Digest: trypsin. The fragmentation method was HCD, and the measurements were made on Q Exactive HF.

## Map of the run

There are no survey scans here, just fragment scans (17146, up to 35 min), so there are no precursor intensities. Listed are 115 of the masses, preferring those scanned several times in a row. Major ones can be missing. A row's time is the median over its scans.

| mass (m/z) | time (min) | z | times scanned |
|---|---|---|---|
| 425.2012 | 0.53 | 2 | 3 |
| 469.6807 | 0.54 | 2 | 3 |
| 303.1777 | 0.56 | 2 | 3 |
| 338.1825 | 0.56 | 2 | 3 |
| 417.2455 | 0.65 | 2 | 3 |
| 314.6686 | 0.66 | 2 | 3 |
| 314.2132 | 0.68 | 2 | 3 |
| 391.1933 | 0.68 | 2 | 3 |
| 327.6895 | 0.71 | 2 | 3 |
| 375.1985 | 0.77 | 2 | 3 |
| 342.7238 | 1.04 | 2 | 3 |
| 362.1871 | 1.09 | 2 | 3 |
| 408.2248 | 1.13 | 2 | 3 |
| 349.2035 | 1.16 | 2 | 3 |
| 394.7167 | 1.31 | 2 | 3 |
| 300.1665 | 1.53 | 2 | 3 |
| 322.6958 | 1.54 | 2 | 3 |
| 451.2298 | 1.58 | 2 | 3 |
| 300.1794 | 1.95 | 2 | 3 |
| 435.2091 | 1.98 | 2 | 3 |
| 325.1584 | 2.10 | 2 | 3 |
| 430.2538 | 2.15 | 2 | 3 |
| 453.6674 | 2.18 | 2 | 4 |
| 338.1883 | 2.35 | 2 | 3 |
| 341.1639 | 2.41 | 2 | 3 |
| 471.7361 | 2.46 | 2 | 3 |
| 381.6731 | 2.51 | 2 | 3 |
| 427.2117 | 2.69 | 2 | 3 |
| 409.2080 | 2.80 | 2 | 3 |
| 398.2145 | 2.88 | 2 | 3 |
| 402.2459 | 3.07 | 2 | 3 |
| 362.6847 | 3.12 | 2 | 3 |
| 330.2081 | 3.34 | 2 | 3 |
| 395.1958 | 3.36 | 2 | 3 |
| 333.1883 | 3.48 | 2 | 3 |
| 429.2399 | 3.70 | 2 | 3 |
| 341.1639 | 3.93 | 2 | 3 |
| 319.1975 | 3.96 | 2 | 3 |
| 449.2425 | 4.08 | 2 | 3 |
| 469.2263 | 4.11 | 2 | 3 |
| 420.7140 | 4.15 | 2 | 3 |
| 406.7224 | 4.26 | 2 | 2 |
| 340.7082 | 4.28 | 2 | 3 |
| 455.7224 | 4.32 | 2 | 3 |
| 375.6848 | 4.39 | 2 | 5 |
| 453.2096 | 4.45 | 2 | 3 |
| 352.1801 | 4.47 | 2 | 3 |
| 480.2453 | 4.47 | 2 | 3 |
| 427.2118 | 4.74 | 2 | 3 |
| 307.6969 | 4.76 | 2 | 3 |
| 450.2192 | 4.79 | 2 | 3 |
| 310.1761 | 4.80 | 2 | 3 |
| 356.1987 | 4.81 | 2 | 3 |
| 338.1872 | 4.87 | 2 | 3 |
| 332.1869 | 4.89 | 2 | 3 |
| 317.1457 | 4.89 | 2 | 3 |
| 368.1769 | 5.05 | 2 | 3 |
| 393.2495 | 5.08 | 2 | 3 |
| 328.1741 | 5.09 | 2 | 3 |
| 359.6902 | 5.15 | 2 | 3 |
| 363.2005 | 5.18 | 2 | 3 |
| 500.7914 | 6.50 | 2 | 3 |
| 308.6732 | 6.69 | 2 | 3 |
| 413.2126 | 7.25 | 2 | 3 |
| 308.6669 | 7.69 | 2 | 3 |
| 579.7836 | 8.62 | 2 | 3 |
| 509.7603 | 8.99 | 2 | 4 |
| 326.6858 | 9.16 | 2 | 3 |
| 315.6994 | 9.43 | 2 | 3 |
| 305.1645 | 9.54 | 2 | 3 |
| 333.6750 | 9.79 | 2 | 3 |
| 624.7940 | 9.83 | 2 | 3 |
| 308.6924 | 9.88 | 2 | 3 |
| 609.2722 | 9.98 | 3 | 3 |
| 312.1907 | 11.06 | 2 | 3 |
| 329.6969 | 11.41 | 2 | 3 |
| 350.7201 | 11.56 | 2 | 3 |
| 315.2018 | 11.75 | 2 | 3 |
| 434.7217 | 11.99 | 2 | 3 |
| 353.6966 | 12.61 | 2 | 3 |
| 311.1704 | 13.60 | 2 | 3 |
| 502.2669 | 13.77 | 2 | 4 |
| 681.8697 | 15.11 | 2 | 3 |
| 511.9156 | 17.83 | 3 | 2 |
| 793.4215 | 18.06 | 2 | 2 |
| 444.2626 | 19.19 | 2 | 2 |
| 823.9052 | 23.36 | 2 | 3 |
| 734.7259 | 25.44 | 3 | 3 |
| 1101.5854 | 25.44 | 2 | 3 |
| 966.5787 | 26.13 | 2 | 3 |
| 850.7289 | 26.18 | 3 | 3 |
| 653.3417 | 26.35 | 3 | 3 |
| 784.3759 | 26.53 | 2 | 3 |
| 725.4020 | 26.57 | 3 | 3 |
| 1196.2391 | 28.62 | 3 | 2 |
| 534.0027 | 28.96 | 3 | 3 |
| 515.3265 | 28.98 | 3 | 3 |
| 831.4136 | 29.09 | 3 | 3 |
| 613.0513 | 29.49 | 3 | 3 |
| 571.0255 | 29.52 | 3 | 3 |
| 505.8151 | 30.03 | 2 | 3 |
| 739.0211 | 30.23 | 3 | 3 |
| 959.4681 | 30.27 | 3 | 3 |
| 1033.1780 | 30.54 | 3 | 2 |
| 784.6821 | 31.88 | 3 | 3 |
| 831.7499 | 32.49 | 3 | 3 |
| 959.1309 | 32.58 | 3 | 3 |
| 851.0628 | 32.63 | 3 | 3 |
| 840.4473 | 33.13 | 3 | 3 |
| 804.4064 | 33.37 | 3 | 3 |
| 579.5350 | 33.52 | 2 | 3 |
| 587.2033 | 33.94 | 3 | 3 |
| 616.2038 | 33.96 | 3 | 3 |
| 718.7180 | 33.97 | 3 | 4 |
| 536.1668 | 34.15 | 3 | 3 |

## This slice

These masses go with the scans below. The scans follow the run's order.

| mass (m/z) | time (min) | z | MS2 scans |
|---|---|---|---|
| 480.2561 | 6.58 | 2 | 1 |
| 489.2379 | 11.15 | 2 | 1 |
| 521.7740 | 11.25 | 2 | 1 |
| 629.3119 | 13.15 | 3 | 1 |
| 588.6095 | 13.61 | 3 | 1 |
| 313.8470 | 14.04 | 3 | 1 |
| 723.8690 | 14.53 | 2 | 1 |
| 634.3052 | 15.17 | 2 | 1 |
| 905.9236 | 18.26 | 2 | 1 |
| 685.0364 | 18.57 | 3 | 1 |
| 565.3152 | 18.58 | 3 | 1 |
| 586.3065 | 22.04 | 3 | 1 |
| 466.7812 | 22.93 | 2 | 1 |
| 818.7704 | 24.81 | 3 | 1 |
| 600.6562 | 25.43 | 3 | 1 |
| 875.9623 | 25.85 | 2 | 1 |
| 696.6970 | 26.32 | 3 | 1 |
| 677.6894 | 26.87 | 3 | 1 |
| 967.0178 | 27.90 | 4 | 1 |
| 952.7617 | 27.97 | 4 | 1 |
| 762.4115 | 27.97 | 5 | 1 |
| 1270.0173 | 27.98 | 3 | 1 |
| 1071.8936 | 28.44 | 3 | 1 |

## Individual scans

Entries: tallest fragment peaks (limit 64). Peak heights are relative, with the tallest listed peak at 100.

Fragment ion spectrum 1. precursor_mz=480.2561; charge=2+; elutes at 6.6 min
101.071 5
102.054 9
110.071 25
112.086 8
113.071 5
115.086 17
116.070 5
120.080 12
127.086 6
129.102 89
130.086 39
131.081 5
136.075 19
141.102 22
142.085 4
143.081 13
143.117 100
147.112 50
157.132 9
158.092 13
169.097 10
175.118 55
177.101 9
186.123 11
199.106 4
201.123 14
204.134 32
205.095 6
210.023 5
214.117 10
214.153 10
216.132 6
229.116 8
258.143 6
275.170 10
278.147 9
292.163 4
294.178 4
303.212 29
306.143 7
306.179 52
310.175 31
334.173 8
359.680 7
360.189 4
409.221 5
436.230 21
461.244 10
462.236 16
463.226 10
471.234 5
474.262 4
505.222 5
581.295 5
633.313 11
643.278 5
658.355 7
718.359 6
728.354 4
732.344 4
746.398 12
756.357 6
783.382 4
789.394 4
Labelled peaks:
y1+ +K 147.11
y2+ +G 204.13
y3+ +A 275.17
y5+ +DD 505.22
y6+ +K 633.31
y7+ +I 746.40
y8++ +A 409.22
b2+ +AA 143.08
b3+ +A 214.12
y1-H2O+ 129.10
y1-NH3+ 130.09
y3-NH3+ 258.14
y9-NH3++ 436.23
b7-H2O++ 334.17
a2+ 115.09
a3+ 186.12
Best hit: AAAIKDDAGK
Probability correct: 90%

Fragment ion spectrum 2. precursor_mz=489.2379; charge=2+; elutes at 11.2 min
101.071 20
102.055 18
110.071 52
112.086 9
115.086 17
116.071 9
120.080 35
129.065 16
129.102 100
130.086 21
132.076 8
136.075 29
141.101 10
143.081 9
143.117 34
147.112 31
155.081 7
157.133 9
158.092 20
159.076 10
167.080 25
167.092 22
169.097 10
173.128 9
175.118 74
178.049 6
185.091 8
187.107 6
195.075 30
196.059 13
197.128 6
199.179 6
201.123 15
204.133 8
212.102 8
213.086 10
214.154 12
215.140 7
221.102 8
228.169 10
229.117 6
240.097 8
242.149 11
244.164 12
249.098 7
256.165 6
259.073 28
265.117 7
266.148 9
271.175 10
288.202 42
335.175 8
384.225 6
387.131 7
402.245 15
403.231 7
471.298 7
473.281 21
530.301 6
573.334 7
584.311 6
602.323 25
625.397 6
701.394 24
Labelled peaks:
y1+ +R 175.12
y2+ +L 288.20
y3+ +N 402.25
y4+ +A 473.28
y5+ +E 602.32
y6+ +V 701.39
y1-NH3+ 158.09
y2-NH3+ 271.18
y5-H2O+ 584.31
b2-CH4SO+ 213.09
b2-H2O+ 259.07
a1+ 102.06
Imm-R-NH3 112.09
Best hit: EM[+15.9949]VEANLR
Probability correct: 98%

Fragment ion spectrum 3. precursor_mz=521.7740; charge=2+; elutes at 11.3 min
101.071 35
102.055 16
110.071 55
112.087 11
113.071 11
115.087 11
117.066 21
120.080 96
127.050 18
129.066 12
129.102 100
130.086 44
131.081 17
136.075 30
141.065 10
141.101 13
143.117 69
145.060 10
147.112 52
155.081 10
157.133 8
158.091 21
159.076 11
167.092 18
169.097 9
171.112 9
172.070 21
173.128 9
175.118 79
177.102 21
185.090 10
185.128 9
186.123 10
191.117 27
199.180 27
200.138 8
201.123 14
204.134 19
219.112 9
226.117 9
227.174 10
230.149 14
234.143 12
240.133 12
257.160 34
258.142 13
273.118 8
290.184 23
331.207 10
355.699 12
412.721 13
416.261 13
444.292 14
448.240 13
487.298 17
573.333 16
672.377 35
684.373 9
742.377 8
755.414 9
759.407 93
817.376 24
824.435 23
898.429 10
Labelled peaks:
y1+ +R 175.12
y3+ +GV 331.21
y4+ +I 444.29
y5+ +E 573.33
y6++ +H 355.70
y8+ +GG 824.44
y8++ 412.72
y9++ +A 448.24
b2+ +FA 219.11
y1-NH3+ 158.09
y2-NH3+ 257.16
a2+ 191.12
Imm-E 102.06
Imm-H 110.07
Imm-R-NH3 112.09
Imm-F 120.08
Best hit: FAGGHEIGVR
Probability correct: 99%

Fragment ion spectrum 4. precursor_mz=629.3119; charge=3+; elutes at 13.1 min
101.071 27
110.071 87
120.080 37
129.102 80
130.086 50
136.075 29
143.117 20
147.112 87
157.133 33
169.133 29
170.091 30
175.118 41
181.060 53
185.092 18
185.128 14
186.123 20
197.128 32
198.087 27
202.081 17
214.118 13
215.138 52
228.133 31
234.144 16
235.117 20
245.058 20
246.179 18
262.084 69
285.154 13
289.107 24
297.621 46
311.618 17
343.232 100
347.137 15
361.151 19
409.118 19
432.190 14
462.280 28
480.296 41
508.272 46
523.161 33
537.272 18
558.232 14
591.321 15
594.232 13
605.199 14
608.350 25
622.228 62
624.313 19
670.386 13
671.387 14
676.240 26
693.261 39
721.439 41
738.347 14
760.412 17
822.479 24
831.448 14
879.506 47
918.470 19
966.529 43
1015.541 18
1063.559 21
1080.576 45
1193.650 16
Labelled peaks:
y1+ +K 147.11
y2+ +V 246.18
y3+ +P 343.23
y4+ +H 480.30
y5+ +Q 608.35
y6+ +L 721.44
y7+ +T 822.48
y8+ +G 879.51
y9+ +S 966.53
y10+ +N 1080.58
y11+ +L 1193.65
b2+ +NM[+15.9949] 262.08
b3+ +M[+15.9949] 409.12
b4+ +N 523.16
b5+ +V 622.23
b6+ +A 693.26
y1-H2O+ 129.10
y1-NH3+ 130.09
y4-H2O+ 462.28
y5-NH3+ 591.32
y10-NH3+ 1063.56
b2-CH4SO+ 198.09
b2-NH3+ 245.06
b5-CH4SO+ 558.23
b5-NH3+ 605.20
b6-NH3+ 676.24
a5+ 594.23
internal AL-CO 157.13
internal PV-CO 169.13
internal AL 185.13
internal NV-CO 186.12
internal PV 197.13
internal NS 202.08
internal NV 214.12
internal TL 215.14
internal LN 228.13
internal HP 235.12
internal NVA 285.15
internal M[+15.9949]NV 361.15
internal M[+15.9949]NVA 432.19
Imm-Q 101.07
Imm-H 110.07
Best hit: NM[+15.9949]M[+15.9949]NVALNSGTLQHPVK
Probability correct: 99%

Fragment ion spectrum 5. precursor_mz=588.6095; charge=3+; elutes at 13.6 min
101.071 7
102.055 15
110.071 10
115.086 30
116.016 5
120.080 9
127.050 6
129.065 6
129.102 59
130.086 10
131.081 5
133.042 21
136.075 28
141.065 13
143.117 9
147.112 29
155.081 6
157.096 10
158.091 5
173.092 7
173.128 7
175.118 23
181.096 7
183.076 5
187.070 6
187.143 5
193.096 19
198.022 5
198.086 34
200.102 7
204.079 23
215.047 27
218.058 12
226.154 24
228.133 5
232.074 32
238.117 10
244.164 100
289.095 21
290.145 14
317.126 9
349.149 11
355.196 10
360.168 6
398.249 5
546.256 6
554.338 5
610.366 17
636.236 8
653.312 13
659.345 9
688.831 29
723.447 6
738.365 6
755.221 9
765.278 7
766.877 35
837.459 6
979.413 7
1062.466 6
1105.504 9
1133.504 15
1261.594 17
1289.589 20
Labelled peaks:
y1+ +K 147.11
y2+ +P 244.16
y8+ 979.41
y11++ +GIR 653.31
y12++ +A 688.83
y13++ +V 738.37
y14++ +G 766.88
b2+ +AC[+57.0215] 232.07
b3+ +G 289.10
y1-H2O+ 129.10
y1-NH3+ 130.09
y2-H2O+ 226.15
y3-H2O+ 355.20
a2+ 204.08
internal GVA 228.13
internal C[+57.0215]GV 317.13
internal AGIR 398.25
Imm-E 102.06
Imm-C(cam) 133.04
Imm-Y 136.08
Best hit: AC[+57.0215]GVAGIRPGEYC[+57.0215]EPK
Probability correct: 90%

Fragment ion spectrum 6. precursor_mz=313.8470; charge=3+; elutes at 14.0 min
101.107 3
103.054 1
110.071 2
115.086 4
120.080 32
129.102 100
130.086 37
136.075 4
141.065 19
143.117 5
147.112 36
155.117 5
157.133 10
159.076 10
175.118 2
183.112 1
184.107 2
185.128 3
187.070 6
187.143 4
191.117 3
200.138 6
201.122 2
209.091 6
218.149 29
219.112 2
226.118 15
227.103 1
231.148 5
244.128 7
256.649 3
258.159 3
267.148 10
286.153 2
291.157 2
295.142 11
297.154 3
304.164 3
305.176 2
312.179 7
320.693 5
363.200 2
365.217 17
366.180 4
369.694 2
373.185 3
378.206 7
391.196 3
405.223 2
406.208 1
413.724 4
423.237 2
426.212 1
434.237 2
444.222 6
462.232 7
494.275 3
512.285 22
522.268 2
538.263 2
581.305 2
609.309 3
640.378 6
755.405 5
Labelled peaks:
y1+ +K 147.11
y2+ +A 218.15
y3+ +F 365.22
y3++ 183.11
y4+ +F 512.29
y4++ 256.65
y5+ +K 640.38
y5++ 320.69
y6+ +D 755.41
y6++ 378.21
y7++ +A 413.72
b2+ +LA 185.13
y1-H2O+ 129.10
y1-NH3+ 130.09
y2-H2O+ 200.14
y2-NH3+ 201.12
y4-H2O+ 494.28
y5-NH3++ 312.18
y6-NH3++ 369.69
a2+ 157.13
internal AD-CO 159.08
internal AD 187.07
internal FA-CO 191.12
internal FA 219.11
internal DK 244.13
internal FF-CO 267.15
internal FF 295.14
internal FFA 366.18
internal DKF 391.20
internal KFF 423.24
internal ADKF 462.23
internal DKFF 538.26
Imm-K 101.11
Imm-F 120.08
Best hit: LADKFFAK
Probability correct: 99%

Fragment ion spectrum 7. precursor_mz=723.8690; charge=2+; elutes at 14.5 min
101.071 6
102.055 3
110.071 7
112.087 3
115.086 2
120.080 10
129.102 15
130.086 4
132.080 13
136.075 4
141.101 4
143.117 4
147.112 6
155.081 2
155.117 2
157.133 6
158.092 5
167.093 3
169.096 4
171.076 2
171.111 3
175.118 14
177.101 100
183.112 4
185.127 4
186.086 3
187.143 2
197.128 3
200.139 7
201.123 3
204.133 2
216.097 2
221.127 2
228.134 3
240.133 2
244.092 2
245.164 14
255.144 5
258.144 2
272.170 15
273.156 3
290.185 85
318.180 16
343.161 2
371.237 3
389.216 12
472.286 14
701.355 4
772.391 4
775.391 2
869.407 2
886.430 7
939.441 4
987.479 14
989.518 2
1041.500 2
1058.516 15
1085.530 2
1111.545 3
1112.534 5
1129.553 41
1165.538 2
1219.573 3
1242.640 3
Labelled peaks:
y1+ +R 175.12
y2+ +P 272.17
y3+ +V 371.24
y4+ +T 472.29
y6+ +ND 701.36
y7+ +A 772.39
y8+ +N 886.43
y9+ +T 987.48
y10+ +A 1058.52
y11+ +A 1129.55
y12+ +I 1242.64
b2+ +[+57.0215]-FI 318.18
b3+ +A 389.22
y1-NH3+ 158.09
y2-NH3+ 255.14
y8-NH3+ 869.41
y10-NH3+ 1041.50
y11-H2O+ 1111.55
y11-NH3+ 1112.53
a1+ 177.10
a2+ 290.19
internal IA-CO 157.13
internal TV-H2O 183.11
internal IA 185.13
internal NA 186.09
internal VP 197.13
internal TV 201.12
internal TN 216.10
Imm-R-NH3 112.09
Imm-F 120.08
Best hit: [+57.0215]-FIAATNANDTVPR
Probability correct: 80%

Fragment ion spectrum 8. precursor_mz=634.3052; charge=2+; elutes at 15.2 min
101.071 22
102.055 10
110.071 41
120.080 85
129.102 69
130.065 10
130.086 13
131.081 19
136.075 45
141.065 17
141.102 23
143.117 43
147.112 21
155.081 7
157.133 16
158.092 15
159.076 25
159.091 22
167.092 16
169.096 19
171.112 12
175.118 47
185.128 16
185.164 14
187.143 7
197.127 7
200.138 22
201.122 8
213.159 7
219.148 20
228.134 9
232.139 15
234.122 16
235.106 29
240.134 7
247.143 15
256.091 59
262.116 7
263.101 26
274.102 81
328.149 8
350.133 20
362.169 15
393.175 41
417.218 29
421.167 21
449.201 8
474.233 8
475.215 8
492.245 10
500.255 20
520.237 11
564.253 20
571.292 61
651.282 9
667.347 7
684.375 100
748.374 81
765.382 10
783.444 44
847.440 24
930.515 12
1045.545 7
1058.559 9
Labelled peaks:
y1+ +R 175.12
y2+ +G 232.14
y4+ +GQ 417.22
y5+ +M[+15.9949] 564.25
y7+ +LA 748.37
y8+ +V 847.44
b2+ +AS 159.08
b3+ +D 274.10
b4+ +F 421.17
b5+ +V 520.24
y1-NH3+ 158.09
y5-CH4SO+ 500.26
y6-CH4SO+ 571.29
y7-CH4SO+ 684.38
y8-CH4SO+ 783.44
y9-CH4SO+ 930.52
b2-H2O+ 141.07
b3-H2O+ 256.09
a2+ 131.08
a4+ 393.18
a5+ 492.25
internal SDF 350.13
internal DFV 362.17
internal SDFV 449.20
Imm-Q 101.07
Imm-F 120.08
Best hit: ASDFVLAM[+15.9949]GQGR
Probability correct: 99%

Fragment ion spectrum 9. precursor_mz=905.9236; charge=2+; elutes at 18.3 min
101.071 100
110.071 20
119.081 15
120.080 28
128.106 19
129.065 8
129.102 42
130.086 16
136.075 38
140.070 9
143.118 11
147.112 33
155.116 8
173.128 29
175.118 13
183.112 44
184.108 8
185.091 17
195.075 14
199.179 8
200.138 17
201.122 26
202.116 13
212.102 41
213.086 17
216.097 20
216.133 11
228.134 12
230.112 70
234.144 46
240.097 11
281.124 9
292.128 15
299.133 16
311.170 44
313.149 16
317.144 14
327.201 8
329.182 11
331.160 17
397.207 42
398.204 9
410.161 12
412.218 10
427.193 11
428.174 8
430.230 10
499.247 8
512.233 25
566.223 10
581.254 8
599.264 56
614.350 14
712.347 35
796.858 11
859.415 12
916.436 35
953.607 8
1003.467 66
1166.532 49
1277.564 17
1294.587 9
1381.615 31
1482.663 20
Labelled peaks:
y1+ +K 147.11
y2+ +S 234.14
y3+ +Y 397.21
y4+ +D 512.23
y5+ +S 599.26
y6+ +L 712.35
y7+ +F 859.42
y8+ +G 916.44
y9+ +S 1003.47
y10+ +Y 1166.53
y11+ +Q 1294.59
y12+ +S 1381.62
y13+ +T 1482.66
b2+ +VT 201.12
b3+ +Q 329.18
b4+ +T 430.23
y1-H2O+ 129.10
y1-NH3+ 130.09
y2-H2O+ 216.13
y5-H2O+ 581.25
y11-NH3+ 1277.56
y14-H2O++ 796.86
b2-H2O+ 183.11
b3-H2O+ 311.17
b4-H2O+ 412.22
b5-H2O+ 499.25
a2+ 173.13
internal TQ-CO 202.12
internal TQ-H2O 212.10
internal SQ 216.10
internal TQ 230.11
internal QY 292.13
internal QTS-H2O 299.13
internal TQT-H2O 313.15
internal QTS 317.14
internal TQT 331.16
Imm-Q 101.07
Imm-F 120.08
Imm-Y 136.08
Best hit: VTQTSQYSGFLSDYSK
Probability correct: 99%

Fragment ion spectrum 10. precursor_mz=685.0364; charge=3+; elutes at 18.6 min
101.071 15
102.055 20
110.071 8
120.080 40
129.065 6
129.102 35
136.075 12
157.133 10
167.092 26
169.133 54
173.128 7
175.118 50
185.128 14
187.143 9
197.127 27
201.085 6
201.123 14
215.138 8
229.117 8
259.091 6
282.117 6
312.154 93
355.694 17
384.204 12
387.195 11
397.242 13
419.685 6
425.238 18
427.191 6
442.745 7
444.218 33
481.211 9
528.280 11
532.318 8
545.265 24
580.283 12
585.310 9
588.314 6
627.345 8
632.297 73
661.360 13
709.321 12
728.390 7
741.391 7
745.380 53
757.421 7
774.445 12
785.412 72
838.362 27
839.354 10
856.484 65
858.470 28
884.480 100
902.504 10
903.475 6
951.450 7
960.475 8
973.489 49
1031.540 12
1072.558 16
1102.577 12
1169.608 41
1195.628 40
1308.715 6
Labelled peaks:
y1+ +R 175.12
y3+ +PD 387.20
y4+ +G 444.22
y5+ +T 545.27
y6+ +S 632.30
y7+ +I 745.38
y8+ +I 858.47
y9+ +D 973.49
y10+ +V 1072.56
y11+ +P 1169.61
y11++ 585.31
b4+ 528.28
b5+ +V 627.35
b6+ +T 728.39
b7+ +G 785.41
b8+ +V 884.48
b8++ 442.75
b11+ +PVD 1195.63
b12+ +I 1308.72
y4-NH3+ 427.19
b6-H2O++ 355.69
b7-H2O++ 384.20
a7+ 757.42
a8+ 856.48
internal VP-CO 169.13
internal VT-CO 173.13
internal VP 197.13
internal VT 201.12
internal EV 229.12
internal EE 259.09
internal PVD 312.15
internal PVDI 425.24
Imm-E 102.06
Best hit: RIEEVTGVPVDIISTGPDR
Probability correct: 99%

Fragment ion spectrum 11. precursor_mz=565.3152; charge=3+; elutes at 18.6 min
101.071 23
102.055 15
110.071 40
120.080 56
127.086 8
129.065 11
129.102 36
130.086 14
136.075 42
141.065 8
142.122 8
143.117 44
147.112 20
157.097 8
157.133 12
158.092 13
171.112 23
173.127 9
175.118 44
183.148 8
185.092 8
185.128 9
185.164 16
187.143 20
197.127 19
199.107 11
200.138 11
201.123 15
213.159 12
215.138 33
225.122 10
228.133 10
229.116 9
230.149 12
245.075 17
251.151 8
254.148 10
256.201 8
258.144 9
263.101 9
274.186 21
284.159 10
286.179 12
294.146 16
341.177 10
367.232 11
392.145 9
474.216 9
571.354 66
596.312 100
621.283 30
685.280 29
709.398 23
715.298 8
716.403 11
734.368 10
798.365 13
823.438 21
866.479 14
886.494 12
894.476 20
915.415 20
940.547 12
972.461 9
Labelled peaks:
y1+ +R 175.12
y5+ 571.35
y5++ 286.18
y8+ +QQI 940.55
b2+ +TP 199.11
y1-NH3+ 158.09
a2+ 171.11
a3+ 258.14
internal PSV 284.16
Imm-Q 101.07
Imm-H 110.07
Imm-F 120.08
Best hit: TPSFAHLQQIPSVIR
Probability correct: 90%

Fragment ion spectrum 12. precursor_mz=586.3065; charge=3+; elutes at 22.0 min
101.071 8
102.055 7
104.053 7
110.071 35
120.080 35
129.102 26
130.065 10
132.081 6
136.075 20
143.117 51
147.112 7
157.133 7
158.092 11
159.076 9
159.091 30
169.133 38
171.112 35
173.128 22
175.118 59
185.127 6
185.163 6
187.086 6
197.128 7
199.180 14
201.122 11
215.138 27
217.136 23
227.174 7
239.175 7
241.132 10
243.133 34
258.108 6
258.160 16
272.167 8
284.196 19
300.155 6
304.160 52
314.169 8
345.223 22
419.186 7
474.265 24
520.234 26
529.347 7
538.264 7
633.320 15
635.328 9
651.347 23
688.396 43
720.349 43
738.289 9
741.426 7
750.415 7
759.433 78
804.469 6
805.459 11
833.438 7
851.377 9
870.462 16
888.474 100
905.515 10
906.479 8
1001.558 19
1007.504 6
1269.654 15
Labelled peaks:
y1+ +R 175.12
y2+ +E 304.16
y3+ +D 419.19
y4+ +T 520.23
y5+ +I 633.32
y6+ +S 720.35
y7+ +L 833.44
y9+ +SS 1007.50
b4+ 538.26
b5+ +I 651.35
b6+ +V 750.42
y1-NH3+ 158.09
b2-H2O+ 258.16
Imm-E 102.06
Imm-F 120.08
Best hit: KFDFIVSSLSITDER
Probability correct: 50%
Close rivals: KFDFLVSSLSITDER (confidence 50%)
Mass alone cannot separate the I and L versions.

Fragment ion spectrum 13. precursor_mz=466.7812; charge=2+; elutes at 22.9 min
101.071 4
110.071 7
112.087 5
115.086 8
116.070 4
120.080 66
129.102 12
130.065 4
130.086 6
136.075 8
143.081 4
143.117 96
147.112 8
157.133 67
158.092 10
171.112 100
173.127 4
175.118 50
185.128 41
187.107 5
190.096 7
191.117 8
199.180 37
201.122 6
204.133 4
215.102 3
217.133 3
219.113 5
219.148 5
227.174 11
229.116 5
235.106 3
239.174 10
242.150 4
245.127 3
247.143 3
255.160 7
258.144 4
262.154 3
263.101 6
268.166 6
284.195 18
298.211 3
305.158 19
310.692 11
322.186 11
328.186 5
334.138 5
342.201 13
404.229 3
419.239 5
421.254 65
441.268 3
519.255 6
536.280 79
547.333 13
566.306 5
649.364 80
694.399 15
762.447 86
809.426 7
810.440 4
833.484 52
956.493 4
Labelled peaks:
y1+ +R 175.12
y2+ +F 322.19
y3+ +V 421.25
y4+ +D 536.28
y5+ +L 649.36
y6+ +L 762.45
y7+ +A 833.48
b2+ +VA 171.11
b3+ +L 284.20
y1-NH3+ 158.09
y2-NH3+ 305.16
y3-NH3+ 404.23
y4-NH3+ 519.26
a2+ 143.12
internal AL-CO 157.13
internal AL 185.13
internal DV-CO 187.11
internal LL-CO 199.18
internal LD-CO 201.12
internal DV 215.10
internal VF-CO 219.15
internal LL 227.17
internal LD 229.12
internal VF 247.14
internal ALL 298.21
internal LDV 328.19
internal LLD 342.20
internal LLDV 441.27
Imm-R-NH3 112.09
Imm-F 120.08
Best hit: VALLDVFR
Probability correct: 98%

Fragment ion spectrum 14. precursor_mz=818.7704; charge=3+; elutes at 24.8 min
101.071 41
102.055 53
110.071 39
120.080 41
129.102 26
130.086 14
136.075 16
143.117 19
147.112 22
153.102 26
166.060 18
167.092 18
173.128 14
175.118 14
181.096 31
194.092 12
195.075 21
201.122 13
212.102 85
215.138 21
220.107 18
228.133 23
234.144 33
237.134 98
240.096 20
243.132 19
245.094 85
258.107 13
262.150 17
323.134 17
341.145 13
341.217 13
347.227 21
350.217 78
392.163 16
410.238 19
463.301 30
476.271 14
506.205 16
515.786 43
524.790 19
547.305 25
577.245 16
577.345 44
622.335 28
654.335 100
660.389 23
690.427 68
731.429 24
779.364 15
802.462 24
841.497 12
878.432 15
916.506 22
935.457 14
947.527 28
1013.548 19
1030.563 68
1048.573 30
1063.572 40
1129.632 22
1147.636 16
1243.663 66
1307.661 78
Labelled peaks:
y1+ +K 147.11
y2+ +S 234.14
y3+ +L 347.23
y4+ +E 476.27
y5+ +A 547.31
y6+ +L 660.39
y7+ +A 731.43
y8+ +A 802.46
y9+ +N 916.51
y10+ +F 1063.57
y12+ +PM[+15.9949] 1307.66
y12++ 654.34
b2+ +VH 237.13
b3+ +I 350.22
b4+ +I 463.30
b5+ +N 577.35
b6+ +L 690.43
b7++ +E 410.24
b8+ +Q 947.53
b9+ +T 1048.57
b9++ 524.79
b10+ +V 1147.64
y1-H2O+ 129.10
y1-NH3+ 130.09
y12-CH4SO+ 1243.66
y12-CH4SO++ 622.34
b9-H2O+ 1030.56
b9-H2O++ 515.79
b10-H2O+ 1129.63
internal TV-CO 173.13
internal TV 201.12
internal LE-CO 215.14
internal IN 228.13
internal EQ-H2O 240.10
internal LE 243.13
internal PM[+15.9949] 245.09
internal EQ 258.11
internal IIN 341.22
internal PM[+15.9949]F 392.16
internal PM[+15.9949]FN 506.21
internal PM[+15.9949]FNA 577.25
Imm-Q 101.07
Imm-E 102.06
Imm-H 110.07
Imm-F 120.08
Best hit: VHIINLEQTVPM[+15.9949]FNAALAELSK
Probability correct: 99%

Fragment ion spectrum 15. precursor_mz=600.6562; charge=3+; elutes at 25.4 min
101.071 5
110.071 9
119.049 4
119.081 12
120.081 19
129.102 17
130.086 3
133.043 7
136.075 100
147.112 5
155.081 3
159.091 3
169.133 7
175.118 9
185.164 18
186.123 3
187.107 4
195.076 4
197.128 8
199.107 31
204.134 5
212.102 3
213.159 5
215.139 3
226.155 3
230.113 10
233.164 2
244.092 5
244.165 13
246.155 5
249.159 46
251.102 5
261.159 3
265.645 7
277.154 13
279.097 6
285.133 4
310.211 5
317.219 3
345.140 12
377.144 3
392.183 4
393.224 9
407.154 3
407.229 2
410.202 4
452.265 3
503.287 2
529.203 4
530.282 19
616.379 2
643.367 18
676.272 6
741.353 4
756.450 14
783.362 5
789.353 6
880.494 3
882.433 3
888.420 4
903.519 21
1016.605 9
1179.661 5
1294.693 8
Labelled peaks:
y1+ +R 175.12
y2+ +A 246.16
y3+ +F 393.22
y4+ +H 530.28
y4++ 265.65
y5+ +L 643.37
y6+ +L 756.45
y7+ +F 903.52
y7++ 452.27
y8+ +L 1016.61
y9+ +Y 1179.66
y10+ +D 1294.69
b2+ +YL 277.15
a2+ 249.16
internal LT-H2O 197.13
internal TQ-H2O 212.10
internal LT 215.14
internal TQ 230.11
internal LF-CO 233.16
internal QD 244.09
internal DY-CO 251.10
internal LF 261.16
internal DY 279.10
internal HF 285.13
internal TQD 345.14
internal DYL 392.18
internal QDY 407.15
Imm-Q 101.07
Imm-H 110.07
Imm-F 120.08
Imm-Y 136.08
Best hit: YLTQDYLFLLHFAR
Probability correct: 90%

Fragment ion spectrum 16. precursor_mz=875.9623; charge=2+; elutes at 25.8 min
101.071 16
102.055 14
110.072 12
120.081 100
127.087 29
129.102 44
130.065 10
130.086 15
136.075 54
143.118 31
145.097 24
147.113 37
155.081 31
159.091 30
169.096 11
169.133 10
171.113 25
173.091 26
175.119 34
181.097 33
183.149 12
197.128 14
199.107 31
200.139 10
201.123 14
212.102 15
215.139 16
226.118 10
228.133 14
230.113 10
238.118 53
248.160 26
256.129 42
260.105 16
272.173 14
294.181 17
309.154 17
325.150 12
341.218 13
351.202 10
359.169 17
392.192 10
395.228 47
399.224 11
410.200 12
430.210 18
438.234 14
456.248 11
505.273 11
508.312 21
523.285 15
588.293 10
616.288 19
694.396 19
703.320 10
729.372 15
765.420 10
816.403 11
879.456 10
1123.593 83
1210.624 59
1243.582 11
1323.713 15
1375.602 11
Labelled peaks:
y1+ +K 147.11
y2+ +T 248.16
y3+ +F 395.23
y4+ +I 508.31
y5+ +W 694.40
y9+ 1123.59
y10+ +S 1210.62
y11+ +L 1323.71
b2+ +TA 173.09
b3+ +G 230.11
y1-H2O+ 129.10
y1-NH3+ 130.09
b2-H2O+ 155.08
b3-H2O+ 212.10
b4-H2O+ 309.15
b5-H2O+ 410.20
b6-H2O+ 523.29
a2+ 145.10
internal PT-CO 171.11
internal PT-H2O 181.10
internal TL-H2O 197.13
internal PT 199.11
internal LS 201.12
internal TL 215.14
internal AGP 226.12
internal GPT-H2O 238.12
internal GPT 256.13
internal PFN 359.17
internal PTLS 399.22
internal PFNA 430.21
internal PFNAW 616.29
internal PFNAWI 729.37
Imm-F 120.08
Imm-W 159.09
Best hit: TAGPTLSPFNAWIFTK
Probability correct: 99%

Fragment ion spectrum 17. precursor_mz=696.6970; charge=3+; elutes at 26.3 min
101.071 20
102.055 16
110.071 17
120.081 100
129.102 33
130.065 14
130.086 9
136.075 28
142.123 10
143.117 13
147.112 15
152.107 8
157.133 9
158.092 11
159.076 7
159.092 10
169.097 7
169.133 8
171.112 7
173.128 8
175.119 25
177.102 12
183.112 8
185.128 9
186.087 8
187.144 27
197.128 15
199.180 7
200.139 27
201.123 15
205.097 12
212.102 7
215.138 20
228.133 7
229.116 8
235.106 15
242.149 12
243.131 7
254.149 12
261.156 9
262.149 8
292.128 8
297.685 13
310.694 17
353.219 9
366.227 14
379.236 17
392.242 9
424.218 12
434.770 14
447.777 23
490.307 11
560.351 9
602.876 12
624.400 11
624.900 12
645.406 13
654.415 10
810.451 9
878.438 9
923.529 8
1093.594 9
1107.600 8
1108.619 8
Labelled peaks:
y1+ +K 147.11
y3++ +GV 152.11
y7+ 810.45
y8+ +L 923.53
y10+ +NA 1108.62
b2+ +LT 215.14
y1-H2O+ 129.10
y1-NH3+ 130.09
b2-H2O+ 197.13
b3-H2O+ 254.15
a2+ 187.14
Imm-E 102.06
Imm-H 110.07
Imm-F 120.08
Best hit: LTGFEVDFANALAEH[+57.0215]LGVK
Probability correct: 35%

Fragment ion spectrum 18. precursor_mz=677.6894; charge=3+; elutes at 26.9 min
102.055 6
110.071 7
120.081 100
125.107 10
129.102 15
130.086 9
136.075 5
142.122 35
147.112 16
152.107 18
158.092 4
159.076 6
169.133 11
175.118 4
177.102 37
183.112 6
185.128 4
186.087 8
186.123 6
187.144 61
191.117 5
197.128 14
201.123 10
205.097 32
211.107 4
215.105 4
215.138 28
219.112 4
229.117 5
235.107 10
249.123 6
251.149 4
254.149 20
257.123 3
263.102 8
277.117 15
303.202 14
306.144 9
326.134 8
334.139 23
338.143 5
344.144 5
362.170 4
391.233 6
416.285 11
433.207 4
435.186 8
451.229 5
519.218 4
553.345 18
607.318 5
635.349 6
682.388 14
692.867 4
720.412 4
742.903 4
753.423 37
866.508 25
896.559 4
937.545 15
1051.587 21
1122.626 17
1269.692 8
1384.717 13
Labelled peaks:
y1+ +K 147.11
y3+ +GV 303.20
y3++ 152.11
y4+ +L 416.29
y5+ +H 553.35
y6+ +E 682.39
y7+ +A 753.42
y8+ +L 866.51
y9+ +A 937.55
y10+ +N 1051.59
y11+ +A 1122.63
y12+ +F 1269.69
y12++ 635.35
y13+ +D 1384.72
y13++ 692.87
b2+ +LT 215.14
y1-H2O+ 129.10
y1-NH3+ 130.09
b2-H2O+ 197.13
b3-H2O+ 254.15
a2+ 187.14
internal AN-CO 158.09
internal TG 159.08
internal GF-CO 177.10
internal AL 185.13
internal AN 186.09
internal FA-CO 191.12
internal EV-CO 201.12
internal GF 205.10
internal EV-H2O 211.11
internal FA 219.11
internal EV 229.12
internal DF-CO 235.11
internal FE-CO 249.12
internal HL 251.15
internal ANA 257.12
internal DF 263.10
internal FE 277.12
internal TGF 306.14
internal EVD-H2O 326.13
internal GFE 334.14
internal AEH 338.14
internal EVD 344.14
internal VDF 362.17
internal GFEV 433.21
internal TGFE 435.19
internal LAEH 451.23
Imm-E 102.06
Imm-H 110.07
Imm-F 120.08
Best hit: LTGFEVDFANALAEHLGVK
Probability correct: 99%

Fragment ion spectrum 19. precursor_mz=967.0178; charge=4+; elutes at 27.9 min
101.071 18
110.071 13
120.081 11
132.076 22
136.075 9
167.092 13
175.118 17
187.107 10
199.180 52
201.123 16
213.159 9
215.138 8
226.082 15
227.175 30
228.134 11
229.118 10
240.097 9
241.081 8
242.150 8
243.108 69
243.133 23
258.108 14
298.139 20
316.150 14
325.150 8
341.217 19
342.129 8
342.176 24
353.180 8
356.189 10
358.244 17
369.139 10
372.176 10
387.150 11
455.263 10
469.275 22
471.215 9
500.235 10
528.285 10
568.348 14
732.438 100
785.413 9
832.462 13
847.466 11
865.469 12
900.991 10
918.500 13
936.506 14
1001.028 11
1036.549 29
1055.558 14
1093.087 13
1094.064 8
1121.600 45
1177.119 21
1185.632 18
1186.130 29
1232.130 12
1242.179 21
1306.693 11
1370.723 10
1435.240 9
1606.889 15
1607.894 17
Labelled peaks:
y1+ +R 175.12
y6+ 732.44
y7+ +D 847.47
y8+ +A 918.50
y9+ +H 1055.56
y9++ 528.29
y14+ 1606.89
y15++ +H[+57.0215] 900.99
y16++ +A 936.51
y17++ +E 1001.03
y18++ +A 1036.55
y19++ +L 1093.09
y20++ +G 1121.60
y21++ +Q 1185.63
y22++ +L 1242.18
y24++ +EQ 1370.72
y25++ +E 1435.24
b2+ +LI 227.18
b3+ +N 341.22
b4+ +Q 469.28
b5+ +V 568.35
y21-NH3++ 1177.12
b8-H2O+ 865.47
a2+ 199.18
internal SV 187.11
internal VT 201.12
internal VL 213.16
internal LE-CO 215.14
internal IN 228.13
internal VE 229.12
internal EQ-H2O 240.10
internal QL 242.15
internal NQ 243.11
internal LE 243.13
internal EQ 258.11
internal VES-H2O 298.14
internal VES 316.15
internal NQV 342.18
internal INQ 356.19
internal EEQ-H2O 369.14
internal LEE 372.18
internal EEQ 387.15
internal INQV 455.26
internal NQVE 471.22
internal LEEQ 500.24
Imm-Q 101.07
Imm-H 110.07
Imm-F 120.08
y21++ iso1 1186.13
y14+ iso1 1607.89
Best hit: LINQVESVLEEQLQGLAEAH[+57.0215]PELLVHADPLFVTR
Probability correct: 65%
Close rivals: LINQVESVLEEQLQGLAEAHPE[+57.0215]LLVHADPLFVTR (confidence 5%)
Same sequence; the site is what is uncertain.

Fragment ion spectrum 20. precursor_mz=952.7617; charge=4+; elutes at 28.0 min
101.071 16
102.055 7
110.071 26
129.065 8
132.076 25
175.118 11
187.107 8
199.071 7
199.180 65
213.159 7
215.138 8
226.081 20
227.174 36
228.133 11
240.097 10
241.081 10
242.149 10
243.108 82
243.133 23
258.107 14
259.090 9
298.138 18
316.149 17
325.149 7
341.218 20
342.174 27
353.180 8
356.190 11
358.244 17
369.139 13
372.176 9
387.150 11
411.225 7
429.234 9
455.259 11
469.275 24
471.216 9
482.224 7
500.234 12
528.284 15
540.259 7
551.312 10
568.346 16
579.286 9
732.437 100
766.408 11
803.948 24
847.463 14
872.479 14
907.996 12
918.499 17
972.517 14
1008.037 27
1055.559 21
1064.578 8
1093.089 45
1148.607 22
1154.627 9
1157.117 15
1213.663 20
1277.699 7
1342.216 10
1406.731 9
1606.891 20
Labelled peaks:
y1+ +R 175.12
y6+ 732.44
y7+ +D 847.46
y8+ +A 918.50
y9+ +H 1055.56
y9++ 528.28
y10+ +V 1154.63
y14+ 1606.89
y14++ 803.95
y15++ +H 872.48
y16++ +A 908.00
y17++ +E 972.52
y18++ +A 1008.04
y19++ +L 1064.58
y20++ +G 1093.09
y21++ +Q 1157.12
y22++ +L 1213.66
y23++ +Q 1277.70
y24++ +E 1342.22
y25++ +E 1406.73
b2+ +LI 227.17
b3+ +N 341.22
b4+ +Q 469.28
b5+ +V 568.35
y21-NH3++ 1148.61
b5-NH3+ 551.31
b7-H2O+ 766.41
a2+ 199.18
internal SV 187.11
internal VL 213.16
internal LE-CO 215.14
internal IN 228.13
internal EQ-H2O 240.10
internal EE-H2O 241.08
internal QL 242.15
internal NQ 243.11
internal LE 243.13
internal EQ 258.11
internal EE 259.09
internal VES-H2O 298.14
internal VES 316.15
internal NQV 342.17
internal INQ 356.19
internal EEQ-H2O 369.14
internal LEE 372.18
internal EEQ 387.15
internal ESVL 429.23
internal INQV 455.26
internal NQVE 471.22
internal LEEQ 500.23
Imm-Q 101.07
Imm-E 102.06
Imm-H 110.07
Best hit: LINQVESVLEEQLQGLAEAHPELLVHADPLFVTR
Probability correct: 99%

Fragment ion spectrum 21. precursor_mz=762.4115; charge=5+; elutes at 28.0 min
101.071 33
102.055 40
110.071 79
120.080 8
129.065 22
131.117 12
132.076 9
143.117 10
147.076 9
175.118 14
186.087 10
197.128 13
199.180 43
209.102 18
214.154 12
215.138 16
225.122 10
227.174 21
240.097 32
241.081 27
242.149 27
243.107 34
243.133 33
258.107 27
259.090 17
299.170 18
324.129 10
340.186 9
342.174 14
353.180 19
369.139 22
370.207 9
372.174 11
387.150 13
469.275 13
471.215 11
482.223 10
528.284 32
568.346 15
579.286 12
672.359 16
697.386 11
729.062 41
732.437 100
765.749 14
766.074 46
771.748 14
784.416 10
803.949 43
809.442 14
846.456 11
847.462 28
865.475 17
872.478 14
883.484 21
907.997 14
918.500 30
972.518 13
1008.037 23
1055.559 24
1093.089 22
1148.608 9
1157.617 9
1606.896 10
The same neutral mass as scan 20, at another charge and at about the same time. Shared peaks include that scan's y9++, y14+, y14++, y15++, y16++, y17++, y18++ and y20++.
Labelled peaks:
y1+ +R 175.12
y6+ 732.44
y7+ +D 847.46
y8+ +A 918.50
y9+ +H 1055.56
y9++ 528.28
y14+ 1606.90
y14++ 803.95
y15++ +H 872.48
y16++ +A 908.00
y17++ +E 972.52
y18++ +A 1008.04
y18+++ 672.36
y20++ +GL 1093.09
y20+++ 729.06
y21+++ +Q 771.75
y22+++ +L 809.44
b2+ +LI 227.17
b4+ +NQ 469.28
b5+ +V 568.35
b6+ +E 697.39
b7+ +S 784.42
b8+ +V 883.48
y21-NH3++ 1148.61
b8-H2O+ 865.48
a2+ 199.18
internal QG 186.09
internal AH 209.10
internal QL-CO 214.15
internal LE-CO 215.14
internal LE-H2O 225.12
internal EQ-H2O 240.10
internal EE-H2O 241.08
internal QL 242.15
internal NQ 243.11
internal LE 243.13
internal EQ 258.11
internal EE 259.09
internal LQG 299.17
internal HAD 324.13
internal PEL 340.19
internal NQV 342.17
internal EEQ-H2O 369.14
internal QLQ 370.21
internal LEE 372.17
internal EEQ 387.15
internal NQVE 471.22
Imm-Q 101.07
Imm-E 102.06
Imm-H 110.07
Imm-F 120.08
Best hit: LINQVESVLEEQLQGLAEAHPELLVHADPLFVTR
Probability correct: 99%

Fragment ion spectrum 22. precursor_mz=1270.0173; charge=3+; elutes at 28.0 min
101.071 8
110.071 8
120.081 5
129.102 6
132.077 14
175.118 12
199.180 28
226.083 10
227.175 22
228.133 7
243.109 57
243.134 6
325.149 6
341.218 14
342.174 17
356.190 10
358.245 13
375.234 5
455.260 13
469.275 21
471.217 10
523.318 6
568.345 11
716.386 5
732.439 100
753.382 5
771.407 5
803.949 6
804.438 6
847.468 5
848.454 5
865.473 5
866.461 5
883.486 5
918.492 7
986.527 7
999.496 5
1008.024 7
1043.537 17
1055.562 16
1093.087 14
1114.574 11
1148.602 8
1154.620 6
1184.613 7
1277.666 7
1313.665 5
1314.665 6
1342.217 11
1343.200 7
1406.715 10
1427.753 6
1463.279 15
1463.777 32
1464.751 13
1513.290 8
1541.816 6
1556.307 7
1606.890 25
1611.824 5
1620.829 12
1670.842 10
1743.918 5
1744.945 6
The same neutral mass as scan 21, at another charge and at about the same time. The peaks in common include scan 21's y6+, y7+, y8+, y9+, y14+, y14++, y18++ and y20++.
Labelled peaks:
y1+ +R 175.12
y3+ +VT 375.23
y6+ +PLF 732.44
y7+ +D 847.47
y8+ +A 918.49
y9+ +H 1055.56
y10+ +V 1154.62
y14+ 1606.89
y14++ 803.95
y18++ 1008.02
y20++ +GL 1093.09
y24++ 1342.22
y25++ +E 1406.72
y26++ +L 1463.28
y28++ +SV 1556.31
y29++ +E 1620.83
b2+ +LI 227.18
b3+ +N 341.22
b4+ +Q 469.28
b5+ +V 568.35
b8+ +ESV 883.49
y21-NH3++ 1148.60
y29-H2O++ 1611.82
b8-H2O+ 865.47
b8-NH3+ 866.46
a2+ 199.18
internal IN 228.13
internal NQ 243.11
internal LE 243.13
internal NQV 342.17
internal INQ 356.19
internal INQV 455.26
internal NQVE 471.22
Imm-Q 101.07
Imm-H 110.07
Imm-F 120.08
y26++ iso1 1463.78
Best hit: LINQVESVLEEQLQGLAEAHPELLVHADPLFVTR
Probability correct: 90%

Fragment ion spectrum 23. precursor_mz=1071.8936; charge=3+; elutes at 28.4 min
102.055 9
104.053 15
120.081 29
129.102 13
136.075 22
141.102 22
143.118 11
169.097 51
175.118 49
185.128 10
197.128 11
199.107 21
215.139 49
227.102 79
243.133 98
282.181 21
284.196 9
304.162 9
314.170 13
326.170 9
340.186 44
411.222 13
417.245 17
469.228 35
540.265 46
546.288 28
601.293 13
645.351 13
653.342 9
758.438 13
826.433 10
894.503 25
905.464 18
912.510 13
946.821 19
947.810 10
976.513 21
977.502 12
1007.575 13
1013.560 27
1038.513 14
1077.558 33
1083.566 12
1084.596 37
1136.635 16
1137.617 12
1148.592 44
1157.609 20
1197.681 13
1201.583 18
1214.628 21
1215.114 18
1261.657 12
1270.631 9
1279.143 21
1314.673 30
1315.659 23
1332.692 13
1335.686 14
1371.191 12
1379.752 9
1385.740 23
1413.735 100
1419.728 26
Labelled peaks:
y1+ +R 175.12
y2+ +E 304.16
y3+ +L 417.25
y4+ +E 546.29
y5+ +V 645.35
y6+ +L 758.44
y7+ +M[+15.9949] 905.46
y8+ +A 976.51
y9+ +T 1077.56
y10+ +A 1148.59
y25+++ 977.50
b3+ +AVI 284.20
b7+ 826.43
b9+ +PD 1038.51
b10+ +Y 1201.58
b10++ 601.29
b11+ +I 1314.67
b12+ +V 1413.74
y8-CH4SO+ 912.51
y9-CH4SO+ 1013.56
y10-CH4SO+ 1084.60
y11-CH4SO+ 1197.68
a2+ 143.12
a12+ 1385.74
internal IEA 314.17
internal VPE 326.17
internal PEI 340.19
internal PEIE 469.23
internal PEIEA 540.27
Imm-E 102.06
Imm-M 104.05
Imm-Y 136.08
Best hit: AVIEQERPDYIVPEIEAIATAM[+15.9949]LVELER
Probability correct: 98%

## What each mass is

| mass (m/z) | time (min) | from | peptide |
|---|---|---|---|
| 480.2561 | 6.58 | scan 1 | AAAIKDDAGK |
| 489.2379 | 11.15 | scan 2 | EM[+15.9949]VEANLR |
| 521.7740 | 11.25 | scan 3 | FAGGHEIGVR |
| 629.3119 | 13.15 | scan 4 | NM[+15.9949]M[+15.9949]NVALNSGTLQHPVK |
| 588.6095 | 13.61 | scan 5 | AC[+57.0215]GVAGIRPGEYC[+57.0215]EPK |
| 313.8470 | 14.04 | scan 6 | LADKFFAK |
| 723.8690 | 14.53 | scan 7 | [+57.0215]-FIAATNANDTVPR (uncertain) |
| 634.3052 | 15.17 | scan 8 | ASDFVLAM[+15.9949]GQGR |
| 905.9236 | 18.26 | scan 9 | VTQTSQYSGFLSDYSK |
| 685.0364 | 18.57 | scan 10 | RIEEVTGVPVDIISTGPDR |
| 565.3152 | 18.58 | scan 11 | TPSFAHLQQIPSVIR |
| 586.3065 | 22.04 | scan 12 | KFDFIVSSLSITDER (I or L uncertain) |
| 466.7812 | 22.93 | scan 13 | VALLDVFR |
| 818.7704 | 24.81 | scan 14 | VHIINLEQTVPM[+15.9949]FNAALAELSK |
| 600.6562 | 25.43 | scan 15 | YLTQDYLFLLHFAR |
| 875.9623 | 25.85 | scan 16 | TAGPTLSPFNAWIFTK |
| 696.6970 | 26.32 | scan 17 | LTGFEVDFANALAEH[+57.0215]LGVK (only a guess) |
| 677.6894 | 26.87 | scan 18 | LTGFEVDFANALAEHLGVK |
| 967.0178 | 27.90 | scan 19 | LINQVESVLEEQLQGLAEAH[+57.0215]PELLVHADPLFVTR (uncertain) |
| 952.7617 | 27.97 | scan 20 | LINQVESVLEEQLQGLAEAHPELLVHADPLFVTR |
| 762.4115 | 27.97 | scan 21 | LINQVESVLEEQLQGLAEAHPELLVHADPLFVTR |
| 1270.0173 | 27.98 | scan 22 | LINQVESVLEEQLQGLAEAHPELLVHADPLFVTR |
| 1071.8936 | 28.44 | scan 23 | AVIEQERPDYIVPEIEAIATAM[+15.9949]LVELER |